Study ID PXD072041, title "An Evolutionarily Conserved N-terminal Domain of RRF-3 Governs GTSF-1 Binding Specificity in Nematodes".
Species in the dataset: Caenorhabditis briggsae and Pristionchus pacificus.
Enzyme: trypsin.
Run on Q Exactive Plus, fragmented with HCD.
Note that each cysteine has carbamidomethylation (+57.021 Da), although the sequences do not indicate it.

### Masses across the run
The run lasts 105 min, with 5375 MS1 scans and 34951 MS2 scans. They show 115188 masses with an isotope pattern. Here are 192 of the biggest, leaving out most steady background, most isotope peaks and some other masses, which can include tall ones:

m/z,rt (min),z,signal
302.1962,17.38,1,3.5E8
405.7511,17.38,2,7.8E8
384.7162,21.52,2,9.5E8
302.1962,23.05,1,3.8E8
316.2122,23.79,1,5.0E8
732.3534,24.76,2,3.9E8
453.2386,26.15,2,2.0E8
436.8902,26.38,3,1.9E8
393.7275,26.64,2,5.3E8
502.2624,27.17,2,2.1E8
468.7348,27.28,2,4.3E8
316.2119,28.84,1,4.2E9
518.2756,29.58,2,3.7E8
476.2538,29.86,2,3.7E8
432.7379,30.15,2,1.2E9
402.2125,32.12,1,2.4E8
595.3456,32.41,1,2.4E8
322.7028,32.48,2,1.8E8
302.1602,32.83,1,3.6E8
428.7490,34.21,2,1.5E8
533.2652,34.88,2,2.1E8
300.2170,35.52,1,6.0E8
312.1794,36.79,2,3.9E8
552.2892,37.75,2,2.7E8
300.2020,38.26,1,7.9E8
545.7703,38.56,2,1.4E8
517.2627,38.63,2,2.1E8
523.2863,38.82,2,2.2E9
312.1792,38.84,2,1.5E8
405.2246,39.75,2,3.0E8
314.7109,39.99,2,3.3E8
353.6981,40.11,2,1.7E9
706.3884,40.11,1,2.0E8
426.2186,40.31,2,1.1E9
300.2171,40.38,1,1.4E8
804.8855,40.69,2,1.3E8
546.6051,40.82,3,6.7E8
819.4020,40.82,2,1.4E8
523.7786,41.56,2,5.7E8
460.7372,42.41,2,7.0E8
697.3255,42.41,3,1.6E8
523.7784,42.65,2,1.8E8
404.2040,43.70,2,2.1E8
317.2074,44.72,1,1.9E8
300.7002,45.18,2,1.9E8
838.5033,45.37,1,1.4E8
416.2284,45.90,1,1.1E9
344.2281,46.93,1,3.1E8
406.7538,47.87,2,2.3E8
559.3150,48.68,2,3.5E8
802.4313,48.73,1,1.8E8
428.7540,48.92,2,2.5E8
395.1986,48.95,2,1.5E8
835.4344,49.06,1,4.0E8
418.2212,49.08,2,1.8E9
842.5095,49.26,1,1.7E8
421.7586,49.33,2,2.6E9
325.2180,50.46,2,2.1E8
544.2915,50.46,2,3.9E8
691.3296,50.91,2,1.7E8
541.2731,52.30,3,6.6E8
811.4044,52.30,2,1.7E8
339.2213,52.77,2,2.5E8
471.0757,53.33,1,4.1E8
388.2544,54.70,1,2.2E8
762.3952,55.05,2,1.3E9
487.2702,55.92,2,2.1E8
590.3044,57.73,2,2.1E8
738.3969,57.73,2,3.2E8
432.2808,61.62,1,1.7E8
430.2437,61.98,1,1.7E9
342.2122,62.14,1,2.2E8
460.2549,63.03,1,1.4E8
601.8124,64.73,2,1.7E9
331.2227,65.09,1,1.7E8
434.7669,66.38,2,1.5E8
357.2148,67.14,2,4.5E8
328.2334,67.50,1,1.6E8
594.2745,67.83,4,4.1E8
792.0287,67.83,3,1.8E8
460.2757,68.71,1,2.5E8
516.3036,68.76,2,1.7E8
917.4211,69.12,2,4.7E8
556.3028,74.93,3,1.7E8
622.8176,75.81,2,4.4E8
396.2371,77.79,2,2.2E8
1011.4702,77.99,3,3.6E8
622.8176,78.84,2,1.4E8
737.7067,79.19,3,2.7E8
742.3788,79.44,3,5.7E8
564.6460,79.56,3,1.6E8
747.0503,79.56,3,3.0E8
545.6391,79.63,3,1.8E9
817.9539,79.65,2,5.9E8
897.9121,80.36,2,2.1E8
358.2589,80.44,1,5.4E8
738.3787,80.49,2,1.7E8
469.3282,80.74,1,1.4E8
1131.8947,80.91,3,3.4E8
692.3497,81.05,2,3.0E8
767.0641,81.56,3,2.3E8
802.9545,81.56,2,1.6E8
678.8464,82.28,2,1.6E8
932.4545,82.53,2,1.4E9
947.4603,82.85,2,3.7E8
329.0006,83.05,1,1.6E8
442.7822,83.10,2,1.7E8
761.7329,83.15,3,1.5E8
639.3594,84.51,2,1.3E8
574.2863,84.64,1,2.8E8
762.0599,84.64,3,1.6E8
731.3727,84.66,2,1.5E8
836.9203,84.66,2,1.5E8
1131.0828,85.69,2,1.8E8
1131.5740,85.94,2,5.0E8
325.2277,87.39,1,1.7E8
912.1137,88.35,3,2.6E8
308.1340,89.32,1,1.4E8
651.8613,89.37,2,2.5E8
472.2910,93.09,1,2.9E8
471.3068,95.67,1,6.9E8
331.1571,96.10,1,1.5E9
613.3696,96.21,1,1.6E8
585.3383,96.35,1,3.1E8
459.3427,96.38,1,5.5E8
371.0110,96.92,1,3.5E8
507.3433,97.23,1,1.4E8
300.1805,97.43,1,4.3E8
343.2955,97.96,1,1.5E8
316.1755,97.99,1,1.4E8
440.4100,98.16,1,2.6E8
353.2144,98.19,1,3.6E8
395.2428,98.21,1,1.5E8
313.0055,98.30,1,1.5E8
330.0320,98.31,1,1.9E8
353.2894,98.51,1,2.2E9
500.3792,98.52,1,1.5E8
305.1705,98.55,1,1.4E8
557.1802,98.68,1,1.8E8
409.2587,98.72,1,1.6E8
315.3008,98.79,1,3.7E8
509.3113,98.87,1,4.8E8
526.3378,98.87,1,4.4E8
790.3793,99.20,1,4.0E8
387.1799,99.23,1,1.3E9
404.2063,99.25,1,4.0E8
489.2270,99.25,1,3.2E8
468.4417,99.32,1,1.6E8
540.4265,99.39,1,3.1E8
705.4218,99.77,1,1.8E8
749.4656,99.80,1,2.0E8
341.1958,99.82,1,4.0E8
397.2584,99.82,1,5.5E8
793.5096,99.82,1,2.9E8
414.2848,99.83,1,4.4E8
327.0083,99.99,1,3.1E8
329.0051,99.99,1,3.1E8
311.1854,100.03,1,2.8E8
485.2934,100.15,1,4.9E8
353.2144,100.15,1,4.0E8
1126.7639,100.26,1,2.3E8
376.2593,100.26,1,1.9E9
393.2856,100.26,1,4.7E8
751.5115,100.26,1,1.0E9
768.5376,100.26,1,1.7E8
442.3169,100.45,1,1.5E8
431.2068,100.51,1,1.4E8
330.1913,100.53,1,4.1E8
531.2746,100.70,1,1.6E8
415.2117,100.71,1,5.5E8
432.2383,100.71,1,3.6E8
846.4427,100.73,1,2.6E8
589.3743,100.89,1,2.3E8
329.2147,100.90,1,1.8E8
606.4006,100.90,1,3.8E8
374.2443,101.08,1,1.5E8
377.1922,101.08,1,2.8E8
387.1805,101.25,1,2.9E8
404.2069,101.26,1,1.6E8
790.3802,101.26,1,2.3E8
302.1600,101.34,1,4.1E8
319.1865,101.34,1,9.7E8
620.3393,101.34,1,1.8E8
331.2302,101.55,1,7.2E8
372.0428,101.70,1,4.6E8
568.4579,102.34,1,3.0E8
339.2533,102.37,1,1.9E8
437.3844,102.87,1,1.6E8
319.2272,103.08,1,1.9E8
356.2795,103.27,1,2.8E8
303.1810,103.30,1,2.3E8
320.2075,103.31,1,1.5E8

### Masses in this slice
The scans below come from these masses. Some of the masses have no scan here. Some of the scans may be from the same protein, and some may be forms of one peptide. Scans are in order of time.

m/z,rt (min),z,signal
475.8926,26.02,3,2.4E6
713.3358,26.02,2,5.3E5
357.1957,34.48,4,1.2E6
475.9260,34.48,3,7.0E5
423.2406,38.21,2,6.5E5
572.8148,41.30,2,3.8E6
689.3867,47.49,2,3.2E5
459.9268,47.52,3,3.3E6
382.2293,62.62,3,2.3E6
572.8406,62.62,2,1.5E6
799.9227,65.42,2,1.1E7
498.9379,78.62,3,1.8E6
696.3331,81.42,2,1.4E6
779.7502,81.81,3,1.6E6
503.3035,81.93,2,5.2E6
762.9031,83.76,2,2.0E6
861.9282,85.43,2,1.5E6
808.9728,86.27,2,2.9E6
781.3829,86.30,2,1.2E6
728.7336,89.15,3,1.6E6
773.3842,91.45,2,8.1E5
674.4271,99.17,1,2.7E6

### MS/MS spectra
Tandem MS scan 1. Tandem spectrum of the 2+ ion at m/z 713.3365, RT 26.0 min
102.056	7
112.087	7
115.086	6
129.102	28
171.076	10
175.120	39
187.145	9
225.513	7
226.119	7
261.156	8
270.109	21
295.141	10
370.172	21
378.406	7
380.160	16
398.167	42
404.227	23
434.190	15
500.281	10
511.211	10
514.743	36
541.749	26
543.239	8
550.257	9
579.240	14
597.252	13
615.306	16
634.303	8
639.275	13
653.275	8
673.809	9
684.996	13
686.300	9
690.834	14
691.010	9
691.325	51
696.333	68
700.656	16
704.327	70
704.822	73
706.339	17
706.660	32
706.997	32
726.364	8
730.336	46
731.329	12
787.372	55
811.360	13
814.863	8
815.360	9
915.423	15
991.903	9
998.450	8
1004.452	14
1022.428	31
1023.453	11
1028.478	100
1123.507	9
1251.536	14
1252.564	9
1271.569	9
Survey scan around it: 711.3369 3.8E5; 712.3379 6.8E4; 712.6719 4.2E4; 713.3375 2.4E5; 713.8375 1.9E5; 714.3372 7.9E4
Peaks accounted for: {"y1 +R": 175.120, "y3 +TQ": 404.227, "y5 +YE": 696.333, "y6 +D": 811.360, "y8^2+ +RD": 541.749, "b4": 500.281, "b5 +D": 615.306, "b6 +D": 730.336, "b8 +YE": 1022.428, "b9 +T": 1123.507, "b10 +Q": 1251.536, "a2": 187.145, "p-18^2+": 704.327, "p-17^2+": 704.822, "immonium E": 102.056, "immonium R-17": 112.087}
Match: LTERDDYETQR
Confidence: 99%
Could also be: none close
From: ATP-citrate synthase (WBGene00276589, A0A2A6B4Z6, Pristionchus pacificus)

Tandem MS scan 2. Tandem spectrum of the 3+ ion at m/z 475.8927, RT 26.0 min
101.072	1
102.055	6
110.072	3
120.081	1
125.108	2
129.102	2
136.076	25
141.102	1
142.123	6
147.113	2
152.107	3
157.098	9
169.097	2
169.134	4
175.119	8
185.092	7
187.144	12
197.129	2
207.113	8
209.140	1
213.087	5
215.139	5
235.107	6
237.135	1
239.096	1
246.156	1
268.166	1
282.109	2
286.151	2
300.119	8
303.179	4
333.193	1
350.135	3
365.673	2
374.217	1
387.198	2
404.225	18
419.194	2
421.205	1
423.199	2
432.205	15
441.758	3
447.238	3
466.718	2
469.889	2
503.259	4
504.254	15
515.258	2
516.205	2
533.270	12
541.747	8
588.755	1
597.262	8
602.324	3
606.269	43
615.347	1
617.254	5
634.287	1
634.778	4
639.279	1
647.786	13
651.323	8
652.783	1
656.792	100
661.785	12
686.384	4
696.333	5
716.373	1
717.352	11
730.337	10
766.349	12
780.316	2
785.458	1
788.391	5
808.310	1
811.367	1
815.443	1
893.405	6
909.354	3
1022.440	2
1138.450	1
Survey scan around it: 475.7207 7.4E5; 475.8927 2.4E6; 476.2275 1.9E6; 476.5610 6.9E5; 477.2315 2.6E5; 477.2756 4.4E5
Same neutral mass as scan 1, in a different charge state and at about the same time. Shared peaks include scan 1's b6, b8, y1, y3, y5 and y8^2+.
Peaks accounted for: {"y1 +R": 175.119, "y2 +Q": 303.179, "y3 +T": 404.225, "y4 +E": 533.270, "y5 +Y": 696.333, "y8^2+ +RDD": 541.747, "y9^2+ +E": 606.269, "y10^2+ +T": 656.792, "b2 +LT": 215.139, "b6": 730.337, "b6^2+": 365.673, "b7 +Y": 893.405, "b8 +E": 1022.440, "y2-17": 286.151, "y3-17": 387.198, "y4-18": 515.258, "y7-17": 909.354, "y9-18^2+": 597.262, "y10-18^2+": 647.786, "b2-18": 197.129, "a2": 187.144, "p-18^3+": 469.889, "int ERDD": 516.205, "immonium Q": 101.072, "immonium E": 102.055, "immonium Y": 136.076}
Match: LTERDDYETQR
Confidence: 99%
Could also be: none close
From: ATP-citrate synthase (WBGene00276589, A0A2A6B4Z6, Pristionchus pacificus)
Probably mixed in: SPDFGGSQR, charge 2, m/z 475.72; its peaks: b2 185.092, b3 300.119, y5 504.254, y6 651.323, y7 766.349

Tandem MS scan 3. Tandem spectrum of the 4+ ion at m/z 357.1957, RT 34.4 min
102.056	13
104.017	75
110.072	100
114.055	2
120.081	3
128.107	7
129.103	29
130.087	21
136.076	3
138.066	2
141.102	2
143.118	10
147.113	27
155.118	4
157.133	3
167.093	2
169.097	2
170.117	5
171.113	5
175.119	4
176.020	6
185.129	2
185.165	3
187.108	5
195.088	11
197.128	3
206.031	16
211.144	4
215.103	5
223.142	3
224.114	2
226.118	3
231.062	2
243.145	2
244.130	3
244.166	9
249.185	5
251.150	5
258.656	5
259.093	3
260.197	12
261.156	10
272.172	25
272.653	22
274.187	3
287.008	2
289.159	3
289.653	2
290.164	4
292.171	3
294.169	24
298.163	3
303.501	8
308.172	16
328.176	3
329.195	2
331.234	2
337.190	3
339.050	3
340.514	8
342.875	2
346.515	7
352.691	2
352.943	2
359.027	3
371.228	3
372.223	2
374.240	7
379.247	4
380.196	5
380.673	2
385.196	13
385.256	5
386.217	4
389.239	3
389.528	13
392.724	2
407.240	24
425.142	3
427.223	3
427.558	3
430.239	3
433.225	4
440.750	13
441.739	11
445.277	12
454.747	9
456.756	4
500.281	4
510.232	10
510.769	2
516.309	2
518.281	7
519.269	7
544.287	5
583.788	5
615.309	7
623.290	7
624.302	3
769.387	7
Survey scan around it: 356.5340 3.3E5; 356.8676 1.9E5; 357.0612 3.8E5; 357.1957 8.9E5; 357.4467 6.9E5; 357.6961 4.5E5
Peaks accounted for: {"y1 +K": 147.113, "y2 +L": 260.197, "y3 +E": 389.239, "y4 +E": 518.281, "y5^2+ +H": 328.176, "y7 +GG": 769.387, "y7^2+": 385.196, "y8^2+ +L": 441.739, "y9^3+ +H": 340.514, "y12^3+ +GLV": 430.239, "b2 +HG": 195.088, "b3 +L": 308.172, "b4 +V": 407.240, "b5^2+ +H": 272.653, "b6^2+ +L": 329.195, "b8^2+ +GG": 386.217, "b9^2+ +H": 454.747, "b9^3+": 303.501, "b10^2+ +E": 519.269, "b10^3+": 346.515, "b11^2+ +E": 583.788, "b11^3+": 389.528, "b12^3+ +L": 427.223, "y1-18": 129.103, "y1-17": 130.087, "y3-18": 371.228, "y8-17^2+": 433.225, "b3-18": 290.164, "a2": 167.093, "a4": 379.247, "p-18^4+": 352.691, "p-17^4+": 352.943, "int GL-28": 143.118, "int GL": 171.113, "int HL": 251.150, "int EE": 259.093, "immonium E": 102.056, "immonium H": 110.072, "b12^3+ 13C": 427.558}
Match: HGLVHLGGHEELK
Confidence: 99%
Could also be: none close
From: ATP-citrate synthase (WBGene00276589, A0A2A6B4Z6, Pristionchus pacificus)

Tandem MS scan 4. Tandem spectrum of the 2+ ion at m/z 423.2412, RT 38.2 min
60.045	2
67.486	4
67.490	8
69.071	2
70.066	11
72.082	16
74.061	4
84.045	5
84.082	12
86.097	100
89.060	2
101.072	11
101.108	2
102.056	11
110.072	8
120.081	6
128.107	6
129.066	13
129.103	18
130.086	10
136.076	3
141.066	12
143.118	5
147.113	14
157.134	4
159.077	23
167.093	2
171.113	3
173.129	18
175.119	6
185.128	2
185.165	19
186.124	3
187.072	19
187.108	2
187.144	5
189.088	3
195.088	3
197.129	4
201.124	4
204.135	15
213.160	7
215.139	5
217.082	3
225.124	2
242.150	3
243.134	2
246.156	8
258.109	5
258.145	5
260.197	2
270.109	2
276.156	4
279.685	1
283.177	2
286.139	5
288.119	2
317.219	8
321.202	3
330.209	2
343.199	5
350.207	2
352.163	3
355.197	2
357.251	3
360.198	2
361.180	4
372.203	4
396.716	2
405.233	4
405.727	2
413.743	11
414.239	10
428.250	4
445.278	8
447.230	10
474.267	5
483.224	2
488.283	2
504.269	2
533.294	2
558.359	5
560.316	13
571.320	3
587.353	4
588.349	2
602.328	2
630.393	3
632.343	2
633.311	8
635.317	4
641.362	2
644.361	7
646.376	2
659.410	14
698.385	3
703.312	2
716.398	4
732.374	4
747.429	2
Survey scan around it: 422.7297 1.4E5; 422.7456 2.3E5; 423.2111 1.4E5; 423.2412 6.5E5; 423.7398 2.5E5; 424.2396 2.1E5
Peaks accounted for: {"y1 +K": 147.113, "y2 +G": 204.135, "y3 +I": 317.219, "y4 +Q": 445.278, "y5 +I": 558.359, "y5^2+": 279.685, "y6 +T": 659.410, "y6^2+": 330.209, "b2 +GE": 187.072, "b3 +T": 288.119, "y1-18": 129.103, "y1-17": 130.086, "y2-18": 186.124, "y2-17": 187.108, "y4-17": 428.250, "y6-18^2+": 321.202, "b3-18": 270.109, "a2": 159.077, "p-18^2+": 414.239, "int TIQ": 343.199, "immonium T": 74.061, "immonium E-18": 84.045, "immonium K-17": 84.082, "immonium L/I": 86.097, "immonium Q": 101.072, "immonium K": 101.108, "immonium E": 102.056}
Match: GETIQIGK
Confidence: 95%
Could also be: none close
From: ATP-citrate synthase (WBGene00276589, A0A2A6B4Z6, Pristionchus pacificus)

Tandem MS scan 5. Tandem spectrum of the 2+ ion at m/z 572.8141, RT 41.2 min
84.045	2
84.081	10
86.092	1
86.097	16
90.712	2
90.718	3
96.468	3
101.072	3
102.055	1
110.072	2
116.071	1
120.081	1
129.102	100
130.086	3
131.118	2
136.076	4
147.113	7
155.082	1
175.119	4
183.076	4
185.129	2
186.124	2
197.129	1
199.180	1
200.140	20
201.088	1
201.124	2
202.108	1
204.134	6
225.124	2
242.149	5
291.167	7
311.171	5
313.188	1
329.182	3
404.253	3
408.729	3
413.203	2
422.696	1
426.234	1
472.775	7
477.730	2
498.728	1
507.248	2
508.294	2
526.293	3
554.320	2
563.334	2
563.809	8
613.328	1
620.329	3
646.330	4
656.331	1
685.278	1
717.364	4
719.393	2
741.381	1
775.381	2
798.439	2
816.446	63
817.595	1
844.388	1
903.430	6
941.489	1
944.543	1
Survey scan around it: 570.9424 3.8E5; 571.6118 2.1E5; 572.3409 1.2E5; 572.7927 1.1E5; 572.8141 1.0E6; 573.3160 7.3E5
Peaks accounted for: {"y1 +K": 147.113, "y2 +G": 204.134, "y3 +S": 291.167, "y4 +L": 404.253, "y6 +SE": 620.329, "y7 +V": 719.393, "y8 +P": 816.446, "y8^2+": 408.729, "y9 +K": 944.543, "y9^2+": 472.775, "y10^2+ +A": 508.294, "b2 +[Acetyl]-SA": 201.088, "b3 +K": 329.182, "b4 +P": 426.234, "b7 +VSE": 741.381, "b9 +LS": 941.489, "y1-18": 129.102, "y1-17": 130.086, "y2-18": 186.124, "y8-18": 798.439, "b2-18": 183.076, "b3-18": 311.171, "a1": 102.055, "p-18^2+": 563.809, "int PV": 197.129, "int AK": 200.140, "int LS": 201.124, "int PVSE": 413.203, "immonium E-18": 84.045, "immonium K-17": 84.081, "immonium L/I": 86.097}
Match: [Acetyl]-SAKPVSELSGK
Confidence: 99%
Could also be: none close
From: ATP-citrate synthase (WBGene00276589, A0A2A6B4Z6, Pristionchus pacificus)

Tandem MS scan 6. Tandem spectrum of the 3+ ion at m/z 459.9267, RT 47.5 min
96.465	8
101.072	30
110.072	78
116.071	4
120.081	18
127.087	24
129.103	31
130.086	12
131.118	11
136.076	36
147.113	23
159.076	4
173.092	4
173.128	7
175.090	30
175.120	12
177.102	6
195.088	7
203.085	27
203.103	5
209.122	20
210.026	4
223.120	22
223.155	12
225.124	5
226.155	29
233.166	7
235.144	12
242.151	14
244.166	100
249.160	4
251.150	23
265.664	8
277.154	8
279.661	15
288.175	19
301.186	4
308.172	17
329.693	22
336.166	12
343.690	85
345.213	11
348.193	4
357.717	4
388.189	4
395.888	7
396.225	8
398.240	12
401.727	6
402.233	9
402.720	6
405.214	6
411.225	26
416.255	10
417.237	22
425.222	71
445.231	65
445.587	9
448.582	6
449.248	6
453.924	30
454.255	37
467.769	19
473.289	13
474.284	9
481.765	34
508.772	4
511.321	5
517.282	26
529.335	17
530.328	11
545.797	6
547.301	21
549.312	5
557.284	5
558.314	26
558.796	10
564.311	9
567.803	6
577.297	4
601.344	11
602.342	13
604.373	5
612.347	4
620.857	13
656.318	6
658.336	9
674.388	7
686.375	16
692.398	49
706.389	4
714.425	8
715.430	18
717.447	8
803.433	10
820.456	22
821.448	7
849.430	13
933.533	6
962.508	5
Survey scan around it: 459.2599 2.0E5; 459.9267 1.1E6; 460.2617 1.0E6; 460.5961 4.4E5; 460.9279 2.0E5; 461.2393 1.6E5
Peaks accounted for: {"y1 +K": 147.113, "y2 +P": 244.166, "y3 +T": 345.213, "y4 +A": 416.255, "y5 +L": 529.335, "y6 +Y": 692.398, "y7 +Q": 820.456, "y8 +L": 933.533, "y10^2+ +GH": 564.311, "y11^2+ +L": 620.857, "b2 +HL": 251.150, "b3 +G": 308.172, "b4 +H": 445.231, "b4^2+": 223.120, "b5 +L": 558.314, "b5^2+": 279.661, "b6 +Q": 686.375, "b6^2+": 343.690, "b7 +Y": 849.430, "b7^2+": 425.222, "b8^2+ +L": 481.765, "b9^2+ +A": 517.282, "b10^2+ +T": 567.803, "y1-18": 129.103, "y1-17": 130.086, "y2-18": 226.155, "y4-18": 398.240, "y5-18": 511.321, "y6-18": 674.388, "y7-17": 803.433, "y7-18^2+": 401.727, "y11-17^2+": 612.347, "b9-17^2+": 508.772, "b10-18^2+": 558.796, "a2": 223.155, "a4": 417.237, "a7": 821.448, "p-18^3+": 453.924, "p-17^3+": 454.255, "int AT": 173.092, "int GH": 195.088, "int LQ": 242.151, "int YL-28": 249.160, "int YL": 277.154, "int YLA": 348.193, "int LQY": 405.214, "immonium Q": 101.072, "immonium H": 110.072, "immonium Y": 136.076}
Match: HLGHLQYLATPK
Confidence: 99%
Could also be: none close
From: ATP-citrate synthase (WBGene00276589, A0A2A6B4Z6, Pristionchus pacificus)

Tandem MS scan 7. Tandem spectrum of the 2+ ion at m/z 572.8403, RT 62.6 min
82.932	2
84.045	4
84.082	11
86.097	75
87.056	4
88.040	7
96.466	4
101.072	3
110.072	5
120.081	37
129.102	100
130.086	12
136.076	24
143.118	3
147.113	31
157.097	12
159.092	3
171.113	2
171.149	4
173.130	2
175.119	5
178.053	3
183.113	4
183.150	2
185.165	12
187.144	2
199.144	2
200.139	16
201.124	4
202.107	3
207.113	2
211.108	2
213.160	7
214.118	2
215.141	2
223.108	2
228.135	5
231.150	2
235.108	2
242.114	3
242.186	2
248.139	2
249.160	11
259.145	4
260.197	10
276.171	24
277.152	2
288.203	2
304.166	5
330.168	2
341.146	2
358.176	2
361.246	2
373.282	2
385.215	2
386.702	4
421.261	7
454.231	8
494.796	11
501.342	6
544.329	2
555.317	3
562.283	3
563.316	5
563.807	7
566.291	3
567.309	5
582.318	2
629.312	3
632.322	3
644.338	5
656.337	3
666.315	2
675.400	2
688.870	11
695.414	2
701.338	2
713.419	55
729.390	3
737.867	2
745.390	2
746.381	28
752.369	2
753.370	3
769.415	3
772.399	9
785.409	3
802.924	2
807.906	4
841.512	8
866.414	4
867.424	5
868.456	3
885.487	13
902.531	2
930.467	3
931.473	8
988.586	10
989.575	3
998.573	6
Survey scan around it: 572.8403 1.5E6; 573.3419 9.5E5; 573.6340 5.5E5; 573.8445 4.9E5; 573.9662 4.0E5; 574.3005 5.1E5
Peaks accounted for: {"y1 +K": 147.113, "y2 +I": 260.197, "y3 +L": 373.282, "y4 +Q": 501.342, "y6 +PD": 713.419, "y7 +K": 841.512, "y7^2+": 421.261, "y8 +F": 988.586, "y8^2+": 494.796, "y9^2+ +V": 544.329, "b2 +GV": 157.097, "b3 +F": 304.166, "b6 +KPD": 644.338, "b7 +Q": 772.399, "b7^2+": 386.702, "b8 +L": 885.487, "b9 +I": 998.573, "y1-17": 130.086, "y2-18": 242.186, "y6-18": 695.414, "b8-17": 868.456, "a2": 129.102, "a3": 276.171, "int PDQ": 341.146, "int PDQL": 454.231, "immonium Q-17": 84.045, "immonium K-17": 84.082, "immonium L/I": 86.097, "immonium D": 88.040, "immonium Q": 101.072, "immonium F": 120.081}
Match: GVFKPDQLIK
Confidence: 99%
Could also be: none close
From: ATP-citrate synthase (WBGene00276589, A0A2A6B4Z6, Pristionchus pacificus)

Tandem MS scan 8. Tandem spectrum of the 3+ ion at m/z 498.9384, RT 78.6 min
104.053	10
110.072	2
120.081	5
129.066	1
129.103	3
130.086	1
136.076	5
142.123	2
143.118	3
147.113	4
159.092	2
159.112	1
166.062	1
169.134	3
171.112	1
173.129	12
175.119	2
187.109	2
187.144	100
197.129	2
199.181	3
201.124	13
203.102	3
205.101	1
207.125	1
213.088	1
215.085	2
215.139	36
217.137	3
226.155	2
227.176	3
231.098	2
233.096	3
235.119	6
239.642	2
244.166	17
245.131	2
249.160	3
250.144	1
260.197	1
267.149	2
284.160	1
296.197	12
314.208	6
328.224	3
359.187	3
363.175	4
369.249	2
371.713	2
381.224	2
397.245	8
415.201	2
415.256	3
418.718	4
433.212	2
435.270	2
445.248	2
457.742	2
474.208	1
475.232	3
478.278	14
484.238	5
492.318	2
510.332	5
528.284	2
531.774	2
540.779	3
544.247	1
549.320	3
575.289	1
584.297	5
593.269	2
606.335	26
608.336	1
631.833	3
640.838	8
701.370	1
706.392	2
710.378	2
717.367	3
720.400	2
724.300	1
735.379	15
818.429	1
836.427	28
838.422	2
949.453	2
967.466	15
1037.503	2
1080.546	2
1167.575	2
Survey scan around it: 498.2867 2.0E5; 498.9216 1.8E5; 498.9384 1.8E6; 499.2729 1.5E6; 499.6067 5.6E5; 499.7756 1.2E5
Peaks accounted for: {"y1 +K": 147.113, "y2 +P": 244.166, "y3 +H": 381.224, "y4 +P": 478.278, "y4^2+": 239.642, "y5 +A": 549.320, "y6 +G": 606.335, "y7 +E": 735.379, "y8 +T": 836.427, "y8^2+": 418.718, "y9 +M": 967.466, "y9^2+": 484.238, "y10 +I": 1080.546, "y10^2+": 540.779, "y11 +S": 1167.575, "y11^2+": 584.297, "y12^2+ +L": 640.838, "b2 +TL": 215.139, "b3 +L": 328.224, "b4 +S": 415.256, "y1-18": 129.103, "y1-17": 130.086, "y2-18": 226.155, "y7-18": 717.367, "y7-18^2+": 359.187, "y9-18": 949.453, "y9-18^2+": 475.232, "y10-18^2+": 531.774, "y11-18^2+": 575.289, "y12-18^2+": 631.833, "b2-18": 197.129, "b4-18": 397.245, "b5-18": 510.332, "a2": 187.144, "int GA": 129.066, "int LS-28": 173.129, "int LL-28": 199.181, "int LS": 201.124, "int TE-28": 203.102, "int MT-28": 205.101, "int PH-28": 207.125, "int TE-18": 213.088, "int MT-18": 215.085, "int IM-28": 217.137, "int LL": 227.176, "int TE": 231.098, "int MT": 233.096, "int PH": 235.119, "int IM": 245.131, "int LLS-18": 296.197, "int LLS": 314.208, "int GAPH": 363.175, "int SIMT": 433.212, "int LSIM": 445.248, "immonium M": 104.053, "immonium H": 110.072}
Match: TLLSIMTEGAPHPK
Confidence: 99%
Could also be: none close
From: ATP-citrate synthase (WBGene00276589, A0A2A6B4Z6, Pristionchus pacificus)

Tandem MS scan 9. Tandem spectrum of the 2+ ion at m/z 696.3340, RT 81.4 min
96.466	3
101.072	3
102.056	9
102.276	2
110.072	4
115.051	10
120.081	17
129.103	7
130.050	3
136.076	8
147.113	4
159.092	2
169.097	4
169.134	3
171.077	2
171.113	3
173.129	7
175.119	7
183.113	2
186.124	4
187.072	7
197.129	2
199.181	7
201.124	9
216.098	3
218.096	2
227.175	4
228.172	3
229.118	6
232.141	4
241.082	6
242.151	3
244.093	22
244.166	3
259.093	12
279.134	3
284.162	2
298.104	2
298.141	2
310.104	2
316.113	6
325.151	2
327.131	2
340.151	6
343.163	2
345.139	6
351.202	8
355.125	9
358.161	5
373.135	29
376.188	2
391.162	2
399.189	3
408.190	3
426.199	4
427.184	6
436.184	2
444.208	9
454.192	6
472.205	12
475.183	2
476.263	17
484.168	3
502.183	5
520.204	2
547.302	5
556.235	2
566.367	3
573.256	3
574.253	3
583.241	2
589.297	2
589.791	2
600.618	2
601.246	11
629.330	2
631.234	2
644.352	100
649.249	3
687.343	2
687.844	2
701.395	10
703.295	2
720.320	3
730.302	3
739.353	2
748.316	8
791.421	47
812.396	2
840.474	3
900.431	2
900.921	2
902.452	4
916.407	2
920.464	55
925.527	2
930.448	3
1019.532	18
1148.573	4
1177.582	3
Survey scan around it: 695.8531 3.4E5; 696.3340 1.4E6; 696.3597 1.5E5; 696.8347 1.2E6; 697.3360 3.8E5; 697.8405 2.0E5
Peaks accounted for: {"y1 +R": 175.119, "y2 +G": 232.141, "y4 +PF": 476.263, "y5 +A": 547.302, "y6 +P": 644.352, "y7 +F": 791.421, "y8 +E": 920.464, "y9 +V": 1019.532, "y10 +E": 1148.573, "b2 +GG": 115.051, "b3 +E": 244.093, "b4 +E": 373.135, "b5 +V": 472.205, "b6 +E": 601.246, "b7 +F": 748.316, "b9 +PA": 916.407, "y8-18": 902.452, "b4-18": 355.125, "b5-18": 454.192, "b6-18": 583.241, "b7-18": 730.302, "a3": 216.098, "a4": 345.139, "a5": 444.208, "a6": 573.256, "a7": 720.320, "int PA": 169.097, "int GE": 187.072, "int EV-28": 201.124, "int EV": 229.118, "int EE-18": 241.082, "int EE": 259.093, "int GEE-18": 298.104, "int GEE": 316.113, "int EEV-18": 340.151, "int EEV": 358.161, "int VEF": 376.188, "immonium E": 102.056, "immonium F": 120.081}
Match: GGEEVEFPAPFGR
Confidence: 99%
Could also be: none close
From: ATP-citrate synthase (WBGene00276589, A0A2A6B4Z6, Pristionchus pacificus)

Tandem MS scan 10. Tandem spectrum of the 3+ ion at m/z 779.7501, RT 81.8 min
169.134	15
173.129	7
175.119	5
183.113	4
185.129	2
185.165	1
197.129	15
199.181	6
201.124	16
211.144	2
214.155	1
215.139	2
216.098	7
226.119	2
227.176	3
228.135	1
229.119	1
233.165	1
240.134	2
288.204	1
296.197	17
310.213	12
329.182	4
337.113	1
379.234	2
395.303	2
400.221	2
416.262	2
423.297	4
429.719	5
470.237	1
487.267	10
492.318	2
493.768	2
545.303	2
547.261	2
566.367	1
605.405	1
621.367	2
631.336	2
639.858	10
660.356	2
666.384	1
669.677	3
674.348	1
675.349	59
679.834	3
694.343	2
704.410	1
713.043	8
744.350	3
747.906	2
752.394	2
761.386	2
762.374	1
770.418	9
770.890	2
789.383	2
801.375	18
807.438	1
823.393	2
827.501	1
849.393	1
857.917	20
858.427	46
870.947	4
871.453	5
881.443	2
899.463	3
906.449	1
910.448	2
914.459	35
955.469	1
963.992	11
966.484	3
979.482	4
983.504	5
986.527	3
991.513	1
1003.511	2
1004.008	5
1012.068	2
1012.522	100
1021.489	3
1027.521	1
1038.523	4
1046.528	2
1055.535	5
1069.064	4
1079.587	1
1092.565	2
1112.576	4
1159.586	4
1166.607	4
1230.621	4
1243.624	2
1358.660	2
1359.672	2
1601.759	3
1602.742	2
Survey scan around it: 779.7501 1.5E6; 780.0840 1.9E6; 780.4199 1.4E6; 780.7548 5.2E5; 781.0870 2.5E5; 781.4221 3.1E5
Peaks accounted for: {"y1 +R": 175.119, "y2 +L": 288.204, "y3 +Q": 416.262, "y4 +E": 545.303, "y5 +E": 674.348, "y6 +S": 761.386, "y7 +P": 858.427, "y7^2+": 429.719, "y8 +K": 986.527, "y8^2+": 493.768, "y10 +EQ": 1243.624, "y11 +D": 1358.660, "y11^2+": 679.834, "y12^2+ +E": 744.350, "y13 +N": 1601.759, "y13^2+": 801.375, "y14^2+ +L": 857.917, "y15^2+ +L": 914.459, "y16^2+ +V": 963.992, "y17^2+ +P": 1012.522, "y17^3+": 675.349, "y18^2+ +I": 1069.064, "y18^3+": 713.043, "y19^2+ +S": 1112.576, "b2 +LS": 201.124, "y14-17^2+": 849.393, "y16-17^2+": 955.469, "y17-18^2+": 1003.511, "y17-17^2+": 1004.008, "b2-18": 183.113, "b3-18": 296.197, "b5-18": 492.318, "b6-18": 605.405, "a2": 173.129, "int PV-28": 169.134, "int PV": 197.129, "int LL-28": 199.181, "int IP": 211.144, "int LL": 227.176, "int LN": 228.135, "int IPV": 310.213, "int IPVL": 423.297, "int PVLLNE": 666.384, "y11 13C": 1359.672}
Match: LSIPVLLNEDEQKPSEEQLR
Confidence: 99%
Could also be: none close
From: ATP-citrate synthase (WBGene00276589, A0A2A6B4Z6, Pristionchus pacificus)

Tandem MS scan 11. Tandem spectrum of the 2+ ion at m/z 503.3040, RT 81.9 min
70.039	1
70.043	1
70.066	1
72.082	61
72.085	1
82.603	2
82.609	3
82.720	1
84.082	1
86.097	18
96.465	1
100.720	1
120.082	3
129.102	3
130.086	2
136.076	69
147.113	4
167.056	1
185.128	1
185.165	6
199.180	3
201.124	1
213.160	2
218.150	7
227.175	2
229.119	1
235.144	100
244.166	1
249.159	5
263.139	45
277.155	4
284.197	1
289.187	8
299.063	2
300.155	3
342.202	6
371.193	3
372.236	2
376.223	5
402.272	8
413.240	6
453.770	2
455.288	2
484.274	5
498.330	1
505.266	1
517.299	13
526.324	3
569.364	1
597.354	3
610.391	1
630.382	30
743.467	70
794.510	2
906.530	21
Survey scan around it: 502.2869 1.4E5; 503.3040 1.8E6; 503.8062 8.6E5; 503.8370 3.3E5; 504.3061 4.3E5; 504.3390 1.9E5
Peaks accounted for: {"y1 +K": 147.113, "y2 +A": 218.150, "y3 +A": 289.187, "y4 +L": 402.272, "y5 +D": 517.299, "y6 +L": 630.382, "y7 +L": 743.467, "y7^2+": 372.236, "y8 +Y": 906.530, "y8^2+": 453.770, "b2 +VY": 263.139, "b3 +L": 376.223, "y1-18": 129.102, "y1-17": 130.086, "y2-17": 201.124, "a2": 235.144, "int LA": 185.128, "int LL-28": 199.180, "int LL": 227.175, "int LD": 229.119, "int YL-28": 249.159, "int YL": 277.155, "int DLA": 300.155, "int LLD": 342.202, "int DLAA": 371.193, "int LDLA": 413.240, "int LLDL": 455.288, "int YLLD": 505.266, "immonium V": 72.082, "immonium K-17": 84.082, "immonium L/I": 86.097, "immonium Y": 136.076}
Match: VYLLDLAAK
Confidence: 99%
Could also be: none close
From: ATP-citrate synthase (WBGene00276589, A0A2A6B4Z6, Pristionchus pacificus)

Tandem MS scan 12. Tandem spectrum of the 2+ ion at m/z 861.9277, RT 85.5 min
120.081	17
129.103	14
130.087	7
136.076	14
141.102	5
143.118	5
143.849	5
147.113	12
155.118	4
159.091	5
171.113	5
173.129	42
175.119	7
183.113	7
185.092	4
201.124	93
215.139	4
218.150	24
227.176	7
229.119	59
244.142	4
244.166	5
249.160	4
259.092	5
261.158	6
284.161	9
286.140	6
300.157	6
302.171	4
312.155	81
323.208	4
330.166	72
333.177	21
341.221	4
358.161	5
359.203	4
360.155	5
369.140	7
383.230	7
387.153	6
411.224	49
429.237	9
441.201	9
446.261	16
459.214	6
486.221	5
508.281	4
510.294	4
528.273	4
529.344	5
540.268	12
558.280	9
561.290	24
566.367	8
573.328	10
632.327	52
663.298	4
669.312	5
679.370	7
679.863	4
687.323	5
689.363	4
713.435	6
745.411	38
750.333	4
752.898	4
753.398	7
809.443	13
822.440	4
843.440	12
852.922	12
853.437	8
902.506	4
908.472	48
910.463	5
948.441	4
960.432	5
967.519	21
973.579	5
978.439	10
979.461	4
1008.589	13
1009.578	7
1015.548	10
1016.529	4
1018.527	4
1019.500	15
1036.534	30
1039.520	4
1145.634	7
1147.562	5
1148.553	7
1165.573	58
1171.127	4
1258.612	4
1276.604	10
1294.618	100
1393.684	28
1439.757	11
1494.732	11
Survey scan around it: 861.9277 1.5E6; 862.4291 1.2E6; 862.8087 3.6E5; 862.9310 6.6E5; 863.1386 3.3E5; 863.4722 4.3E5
Peaks accounted for: {"y1 +K": 147.113, "y2 +A": 218.150, "y3 +D": 333.177, "y4 +L": 446.261, "y5 +D": 561.290, "y6 +A": 632.327, "y7 +I": 745.411, "y8 +Y": 908.472, "y9 +Q": 1036.534, "y10 +E": 1165.573, "y11 +E": 1294.618, "y12 +V": 1393.684, "y13 +T": 1494.732, "b2 +DL": 229.119, "b3 +T": 330.166, "b4 +V": 429.237, "b5 +E": 558.280, "b6 +E": 687.323, "b8 +QY": 978.439, "y1-18": 129.103, "y1-17": 130.087, "y9-18": 1018.527, "y9-17": 1019.500, "y10-18": 1147.562, "y10-17": 1148.553, "y11-18": 1276.604, "b3-18": 312.155, "b4-18": 411.224, "b5-18": 540.268, "b6-18": 669.312, "b8-18": 960.432, "a2": 201.124, "a3": 302.171, "p-18^2+": 852.922, "int LT": 215.139, "int EE": 259.092, "int IAD": 300.157, "int VEE": 358.161, "int EEQ-18": 369.140, "int EEQ": 387.153, "int VEEQ": 486.221, "immonium Y": 136.076}
Match: DLTVEEQYIADLDAK
Confidence: 99%
Could also be: none close
From: ATP-citrate synthase (WBGene00276589, A0A2A6B4Z6, Pristionchus pacificus)

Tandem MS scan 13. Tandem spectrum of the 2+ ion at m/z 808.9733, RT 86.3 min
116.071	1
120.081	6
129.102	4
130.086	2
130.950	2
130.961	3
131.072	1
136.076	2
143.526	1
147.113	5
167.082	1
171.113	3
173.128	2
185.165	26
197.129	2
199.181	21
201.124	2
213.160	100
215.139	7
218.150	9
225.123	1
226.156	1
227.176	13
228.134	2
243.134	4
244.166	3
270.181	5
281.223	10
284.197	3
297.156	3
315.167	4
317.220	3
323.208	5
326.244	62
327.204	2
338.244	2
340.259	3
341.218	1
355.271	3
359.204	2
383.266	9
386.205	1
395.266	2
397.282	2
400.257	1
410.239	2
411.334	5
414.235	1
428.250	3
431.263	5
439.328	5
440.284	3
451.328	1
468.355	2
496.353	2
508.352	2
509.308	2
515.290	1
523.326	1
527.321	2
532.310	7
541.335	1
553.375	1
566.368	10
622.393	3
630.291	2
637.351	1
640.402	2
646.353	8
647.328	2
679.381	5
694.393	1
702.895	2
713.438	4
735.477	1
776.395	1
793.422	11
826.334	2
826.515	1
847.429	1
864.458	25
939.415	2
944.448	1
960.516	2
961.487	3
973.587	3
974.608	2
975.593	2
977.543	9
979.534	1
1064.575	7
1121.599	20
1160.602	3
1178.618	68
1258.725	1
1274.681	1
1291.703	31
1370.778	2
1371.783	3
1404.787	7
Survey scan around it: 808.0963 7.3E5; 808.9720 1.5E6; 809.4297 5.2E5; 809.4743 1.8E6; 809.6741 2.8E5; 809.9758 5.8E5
Peaks accounted for: {"y1 +K": 147.113, "y2 +A": 218.150, "y3 +V": 317.220, "y4 +N": 431.263, "y5 +T": 532.310, "y6 +F": 679.381, "y7 +N": 793.422, "y8 +A": 864.458, "y9 +I": 977.543, "y10 +S": 1064.575, "y11 +G": 1121.599, "y12 +G": 1178.618, "y13 +I": 1291.703, "y13^2+": 646.353, "y14 +I": 1404.787, "y14^2+": 702.895, "b2 +VL": 213.160, "b3 +I": 326.244, "b4 +I": 439.328, "b5 +G": 496.353, "b6 +G": 553.375, "b7 +S": 640.402, "y1-18": 129.102, "y1-17": 130.086, "y2-17": 201.124, "y4-17": 414.235, "y7-17": 776.395, "y8-17": 847.429, "y9-17": 960.516, "y12-18": 1160.602, "y13-17": 1274.681, "y13-18^2+": 637.351, "b7-18": 622.393, "b8-18": 735.477, "a2": 185.165, "a4": 411.334, "a5": 468.355, "int IG": 171.113, "int LI-28": 199.181, "int LI": 227.176, "int IGG": 228.134, "int IIG": 284.197, "int TNV-18": 297.156, "int TNV": 315.167, "int LII": 340.259, "int IIGG": 341.218, "int SIAN": 386.205, "int LIIG": 397.282, "immonium F": 120.081}
Match: VLIIGGSIANFTNVAK
Confidence: 99%
Could also be: none close
From: ATP-citrate synthase (WBGene00276589, A0A2A6B4Z6, Pristionchus pacificus)

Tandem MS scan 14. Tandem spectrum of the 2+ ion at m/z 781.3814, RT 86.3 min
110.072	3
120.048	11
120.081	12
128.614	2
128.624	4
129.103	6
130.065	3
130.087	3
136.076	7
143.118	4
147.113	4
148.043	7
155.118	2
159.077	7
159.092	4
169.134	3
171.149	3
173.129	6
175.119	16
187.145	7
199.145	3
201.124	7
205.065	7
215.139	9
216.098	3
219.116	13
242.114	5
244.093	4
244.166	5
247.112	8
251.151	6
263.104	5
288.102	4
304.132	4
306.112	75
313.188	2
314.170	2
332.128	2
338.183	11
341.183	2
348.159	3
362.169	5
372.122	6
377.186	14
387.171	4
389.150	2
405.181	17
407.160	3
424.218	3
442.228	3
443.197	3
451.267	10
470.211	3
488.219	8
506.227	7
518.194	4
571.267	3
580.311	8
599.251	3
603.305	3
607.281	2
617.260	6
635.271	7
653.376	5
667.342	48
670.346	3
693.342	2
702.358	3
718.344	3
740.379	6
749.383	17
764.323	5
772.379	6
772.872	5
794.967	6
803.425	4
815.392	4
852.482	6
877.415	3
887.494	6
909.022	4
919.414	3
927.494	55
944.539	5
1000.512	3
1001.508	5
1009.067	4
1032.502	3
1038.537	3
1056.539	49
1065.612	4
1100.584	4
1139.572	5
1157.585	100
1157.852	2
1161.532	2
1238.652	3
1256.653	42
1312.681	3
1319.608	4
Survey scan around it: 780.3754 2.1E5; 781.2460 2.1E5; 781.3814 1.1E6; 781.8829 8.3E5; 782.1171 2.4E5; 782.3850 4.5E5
Peaks accounted for: {"y1 +R": 175.119, "y2 +Y": 338.183, "y3 +L": 451.267, "y4 +E": 580.311, "y5 +S": 667.342, "y7 +FI": 927.494, "y8 +E": 1056.539, "y9 +T": 1157.585, "y10 +V": 1256.653, "b2 +TG": 159.077, "b3 +M[Oxidation]": 306.112, "b4 +V": 405.181, "b5 +T": 506.227, "b6 +E": 635.271, "y8-18": 1038.537, "y9-18": 1139.572, "y10-18": 1238.652, "y11-18^2+": 693.342, "b3-64": 242.114, "b3-18": 288.102, "b4-64": 341.183, "b4-18": 387.171, "b5-64": 442.228, "b5-18": 488.219, "b6-18": 617.260, "b7-64": 718.344, "b7-18": 764.323, "b8-18": 877.415, "a4": 377.186, "a6": 607.281, "p-64^2+": 749.383, "p-18^2+": 772.379, "p-17^2+": 772.872, "int VT-28": 173.129, "int VT": 201.124, "int GM[Oxidation]": 205.065, "int M[Oxidation]V-28": 219.116, "int M[Oxidation]V": 247.112, "int GM[Oxidation]V": 304.132, "int M[Oxidation]VT": 348.159, "immonium F": 120.081, "immonium Y": 136.076}
Match: TGM[Oxidation]VTEFISELYR
Confidence: 99%
Could also be: none close
From: ATP-citrate synthase (WBGene00276589, A0A2A6B4Z6, Pristionchus pacificus)

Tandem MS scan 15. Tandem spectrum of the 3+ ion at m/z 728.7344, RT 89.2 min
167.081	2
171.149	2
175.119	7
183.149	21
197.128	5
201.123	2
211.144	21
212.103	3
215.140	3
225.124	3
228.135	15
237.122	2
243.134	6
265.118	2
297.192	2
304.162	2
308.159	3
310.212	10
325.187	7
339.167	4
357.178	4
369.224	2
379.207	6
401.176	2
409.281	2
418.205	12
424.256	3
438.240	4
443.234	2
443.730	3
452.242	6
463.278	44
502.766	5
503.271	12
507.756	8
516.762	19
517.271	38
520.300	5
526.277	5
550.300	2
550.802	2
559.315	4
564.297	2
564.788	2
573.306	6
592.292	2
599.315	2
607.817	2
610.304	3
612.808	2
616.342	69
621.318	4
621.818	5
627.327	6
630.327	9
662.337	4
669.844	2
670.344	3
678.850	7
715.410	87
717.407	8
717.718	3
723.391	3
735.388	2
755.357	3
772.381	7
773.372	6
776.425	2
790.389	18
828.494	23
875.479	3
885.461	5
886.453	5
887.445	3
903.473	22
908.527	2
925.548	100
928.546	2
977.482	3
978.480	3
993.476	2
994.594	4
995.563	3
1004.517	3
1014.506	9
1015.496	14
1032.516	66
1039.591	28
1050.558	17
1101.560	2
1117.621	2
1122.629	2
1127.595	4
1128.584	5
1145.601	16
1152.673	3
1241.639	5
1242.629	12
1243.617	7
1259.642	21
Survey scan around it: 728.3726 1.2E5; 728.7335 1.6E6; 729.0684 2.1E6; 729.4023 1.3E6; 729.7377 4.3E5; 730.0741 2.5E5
Peaks accounted for: {"y1 +R": 175.119, "y2 +E": 304.162, "y3 +N": 418.205, "y4 +V": 517.271, "y5 +V": 616.342, "y6 +V": 715.410, "y7 +L": 828.494, "y8 +P": 925.548, "y8^2+": 463.278, "y9 +N": 1039.591, "y9^2+": 520.300, "y10 +I": 1152.673, "b3 +QLH": 379.207, "b4 +F": 526.277, "b5 +T": 627.327, "b6 +Y": 790.389, "b7 +L": 903.473, "b7^2+": 452.242, "b8 +E": 1032.516, "b8^2+": 516.762, "b9 +I": 1145.601, "b9^2+": 573.306, "b10 +N": 1259.642, "b10^2+": 630.327, "b11^2+ +P": 678.850, "b12^2+ +L": 735.388, "y3-17": 401.176, "y5-17": 599.315, "y8-17": 908.527, "b2-17": 225.124, "b5-17": 610.304, "b6-18": 772.381, "b7-18": 885.461, "b7-17": 886.453, "b7-18^2+": 443.234, "b7-17^2+": 443.730, "b8-18": 1014.506, "b8-17": 1015.496, "b8-18^2+": 507.756, "b9-18": 1127.595, "b9-17": 1128.584, "b9-18^2+": 564.297, "b9-17^2+": 564.788, "b10-18": 1241.639, "b10-18^2+": 621.318, "b10-17^2+": 621.818, "b11-18^2+": 669.844, "b11-17^2+": 670.344, "b15-17^2+": 875.479, "a8": 1004.517, "int PL-28": 183.149, "int PL": 211.144, "int NP": 212.103, "int LE-28": 215.140, "int IN": 228.135, "int TY-28": 237.122, "int LE": 243.134, "int TY": 265.118, "int PLV": 310.212, "int INP": 325.187, "int EIN-18": 339.167, "int EIN": 357.178, "int PLVV": 409.281, "int NPLV": 424.256}
Match: QLHFTYLEINPLVVVNER
Confidence: 99%
Could also be: none close
From: ATP-citrate synthase (WBGene00276589, A0A2A6B4Z6, Pristionchus pacificus)

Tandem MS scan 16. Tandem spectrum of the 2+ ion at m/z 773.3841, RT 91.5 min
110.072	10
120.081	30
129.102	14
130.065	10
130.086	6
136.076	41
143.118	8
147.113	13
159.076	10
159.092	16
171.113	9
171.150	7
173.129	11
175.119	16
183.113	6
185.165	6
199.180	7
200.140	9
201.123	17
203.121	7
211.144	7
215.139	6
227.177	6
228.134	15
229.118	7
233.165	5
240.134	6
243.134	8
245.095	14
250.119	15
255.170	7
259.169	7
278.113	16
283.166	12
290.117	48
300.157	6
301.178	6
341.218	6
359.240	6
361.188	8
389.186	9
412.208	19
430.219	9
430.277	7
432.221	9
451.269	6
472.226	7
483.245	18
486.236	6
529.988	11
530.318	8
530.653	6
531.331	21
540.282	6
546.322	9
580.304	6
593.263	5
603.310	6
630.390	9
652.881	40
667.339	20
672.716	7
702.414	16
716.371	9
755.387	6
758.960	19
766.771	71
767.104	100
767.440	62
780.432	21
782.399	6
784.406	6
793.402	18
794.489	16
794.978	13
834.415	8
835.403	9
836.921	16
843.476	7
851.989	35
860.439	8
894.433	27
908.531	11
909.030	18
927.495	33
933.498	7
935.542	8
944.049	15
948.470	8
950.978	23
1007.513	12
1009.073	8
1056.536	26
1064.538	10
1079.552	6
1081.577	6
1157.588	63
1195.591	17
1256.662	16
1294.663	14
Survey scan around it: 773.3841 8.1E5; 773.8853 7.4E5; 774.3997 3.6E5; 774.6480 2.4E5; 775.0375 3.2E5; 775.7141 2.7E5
Against scan 14, this peptide measures about 15.99 Da lighter. Shared peaks include scan 14's y1, y3, y4, y5, y7, y8, y9 and y10. Moved by the same mass: scan 14's b3 to 290.117, b4 to 389.186.
Peaks accounted for: {"y1 +R": 175.119, "y3 +LY": 451.269, "y4 +E": 580.304, "y5 +S": 667.339, "y6 +I": 780.432, "y7 +F": 927.495, "y8 +E": 1056.536, "y9 +T": 1157.588, "y10 +V": 1256.662, "b2 +TG": 159.076, "b3 +M": 290.117, "b4 +V": 389.186, "b5-18": 472.226, "a4": 361.188, "immonium F": 120.081, "immonium Y": 136.076}
Match: TGMVTEFISELYR
Confidence: 99%
Could also be: none close
From: ATP-citrate synthase (WBGene00276589, A0A2A6B4Z6, Pristionchus pacificus)

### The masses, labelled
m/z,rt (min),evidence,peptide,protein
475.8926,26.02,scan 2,LTERDDYETQR,ATP-citrate synthase (A0A2A6B4Z6)
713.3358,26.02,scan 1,LTERDDYETQR,ATP-citrate synthase (A0A2A6B4Z6)
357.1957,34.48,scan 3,HGLVHLGGHEELK,ATP-citrate synthase (A0A2A6B4Z6)
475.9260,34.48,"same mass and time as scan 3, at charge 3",HGLVHLGGHEELK,ATP-citrate synthase (A0A2A6B4Z6)
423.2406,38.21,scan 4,GETIQIGK,ATP-citrate synthase (A0A2A6B4Z6)
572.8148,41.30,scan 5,[Acetyl]-SAKPVSELSGK,ATP-citrate synthase (A0A2A6B4Z6)
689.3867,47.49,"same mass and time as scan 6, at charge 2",HLGHLQYLATPK,ATP-citrate synthase (A0A2A6B4Z6)
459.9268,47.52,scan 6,HLGHLQYLATPK,ATP-citrate synthase (A0A2A6B4Z6)
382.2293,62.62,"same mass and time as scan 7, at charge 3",GVFKPDQLIK,ATP-citrate synthase (A0A2A6B4Z6)
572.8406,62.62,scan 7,GVFKPDQLIK,ATP-citrate synthase (A0A2A6B4Z6)
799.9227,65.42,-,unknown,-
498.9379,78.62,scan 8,TLLSIMTEGAPHPK,ATP-citrate synthase (A0A2A6B4Z6)
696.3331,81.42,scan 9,GGEEVEFPAPFGR,ATP-citrate synthase (A0A2A6B4Z6)
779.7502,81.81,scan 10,LSIPVLLNEDEQKPSEEQLR,ATP-citrate synthase (A0A2A6B4Z6)
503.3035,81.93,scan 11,VYLLDLAAK,ATP-citrate synthase (A0A2A6B4Z6)
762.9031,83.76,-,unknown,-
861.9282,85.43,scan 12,DLTVEEQYIADLDAK,ATP-citrate synthase (A0A2A6B4Z6)
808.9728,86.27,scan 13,VLIIGGSIANFTNVAK,ATP-citrate synthase (A0A2A6B4Z6)
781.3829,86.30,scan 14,TGM[Oxidation]VTEFISELYR,ATP-citrate synthase (A0A2A6B4Z6)
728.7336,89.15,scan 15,QLHFTYLEINPLVVVNER,ATP-citrate synthase (A0A2A6B4Z6)
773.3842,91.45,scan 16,TGMVTEFISELYR,ATP-citrate synthase (A0A2A6B4Z6)
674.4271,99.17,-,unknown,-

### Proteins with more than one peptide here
- Scans 1, 2, 3, 4, 5, 6, 7, 8, 9, 10, 11, 12, 13, 14, 15 and 16: 14 peptides of ATP-citrate synthase (WBGene00276589, A0A2A6B4Z6, Pristionchus pacificus). These scans cover residues 2-12, 18-29, 33-43, 55-64, 69-81, 89-96, 151-170, 180-192, 196-222, 239-266, 329-342 and 345-360 of its 1152 residues.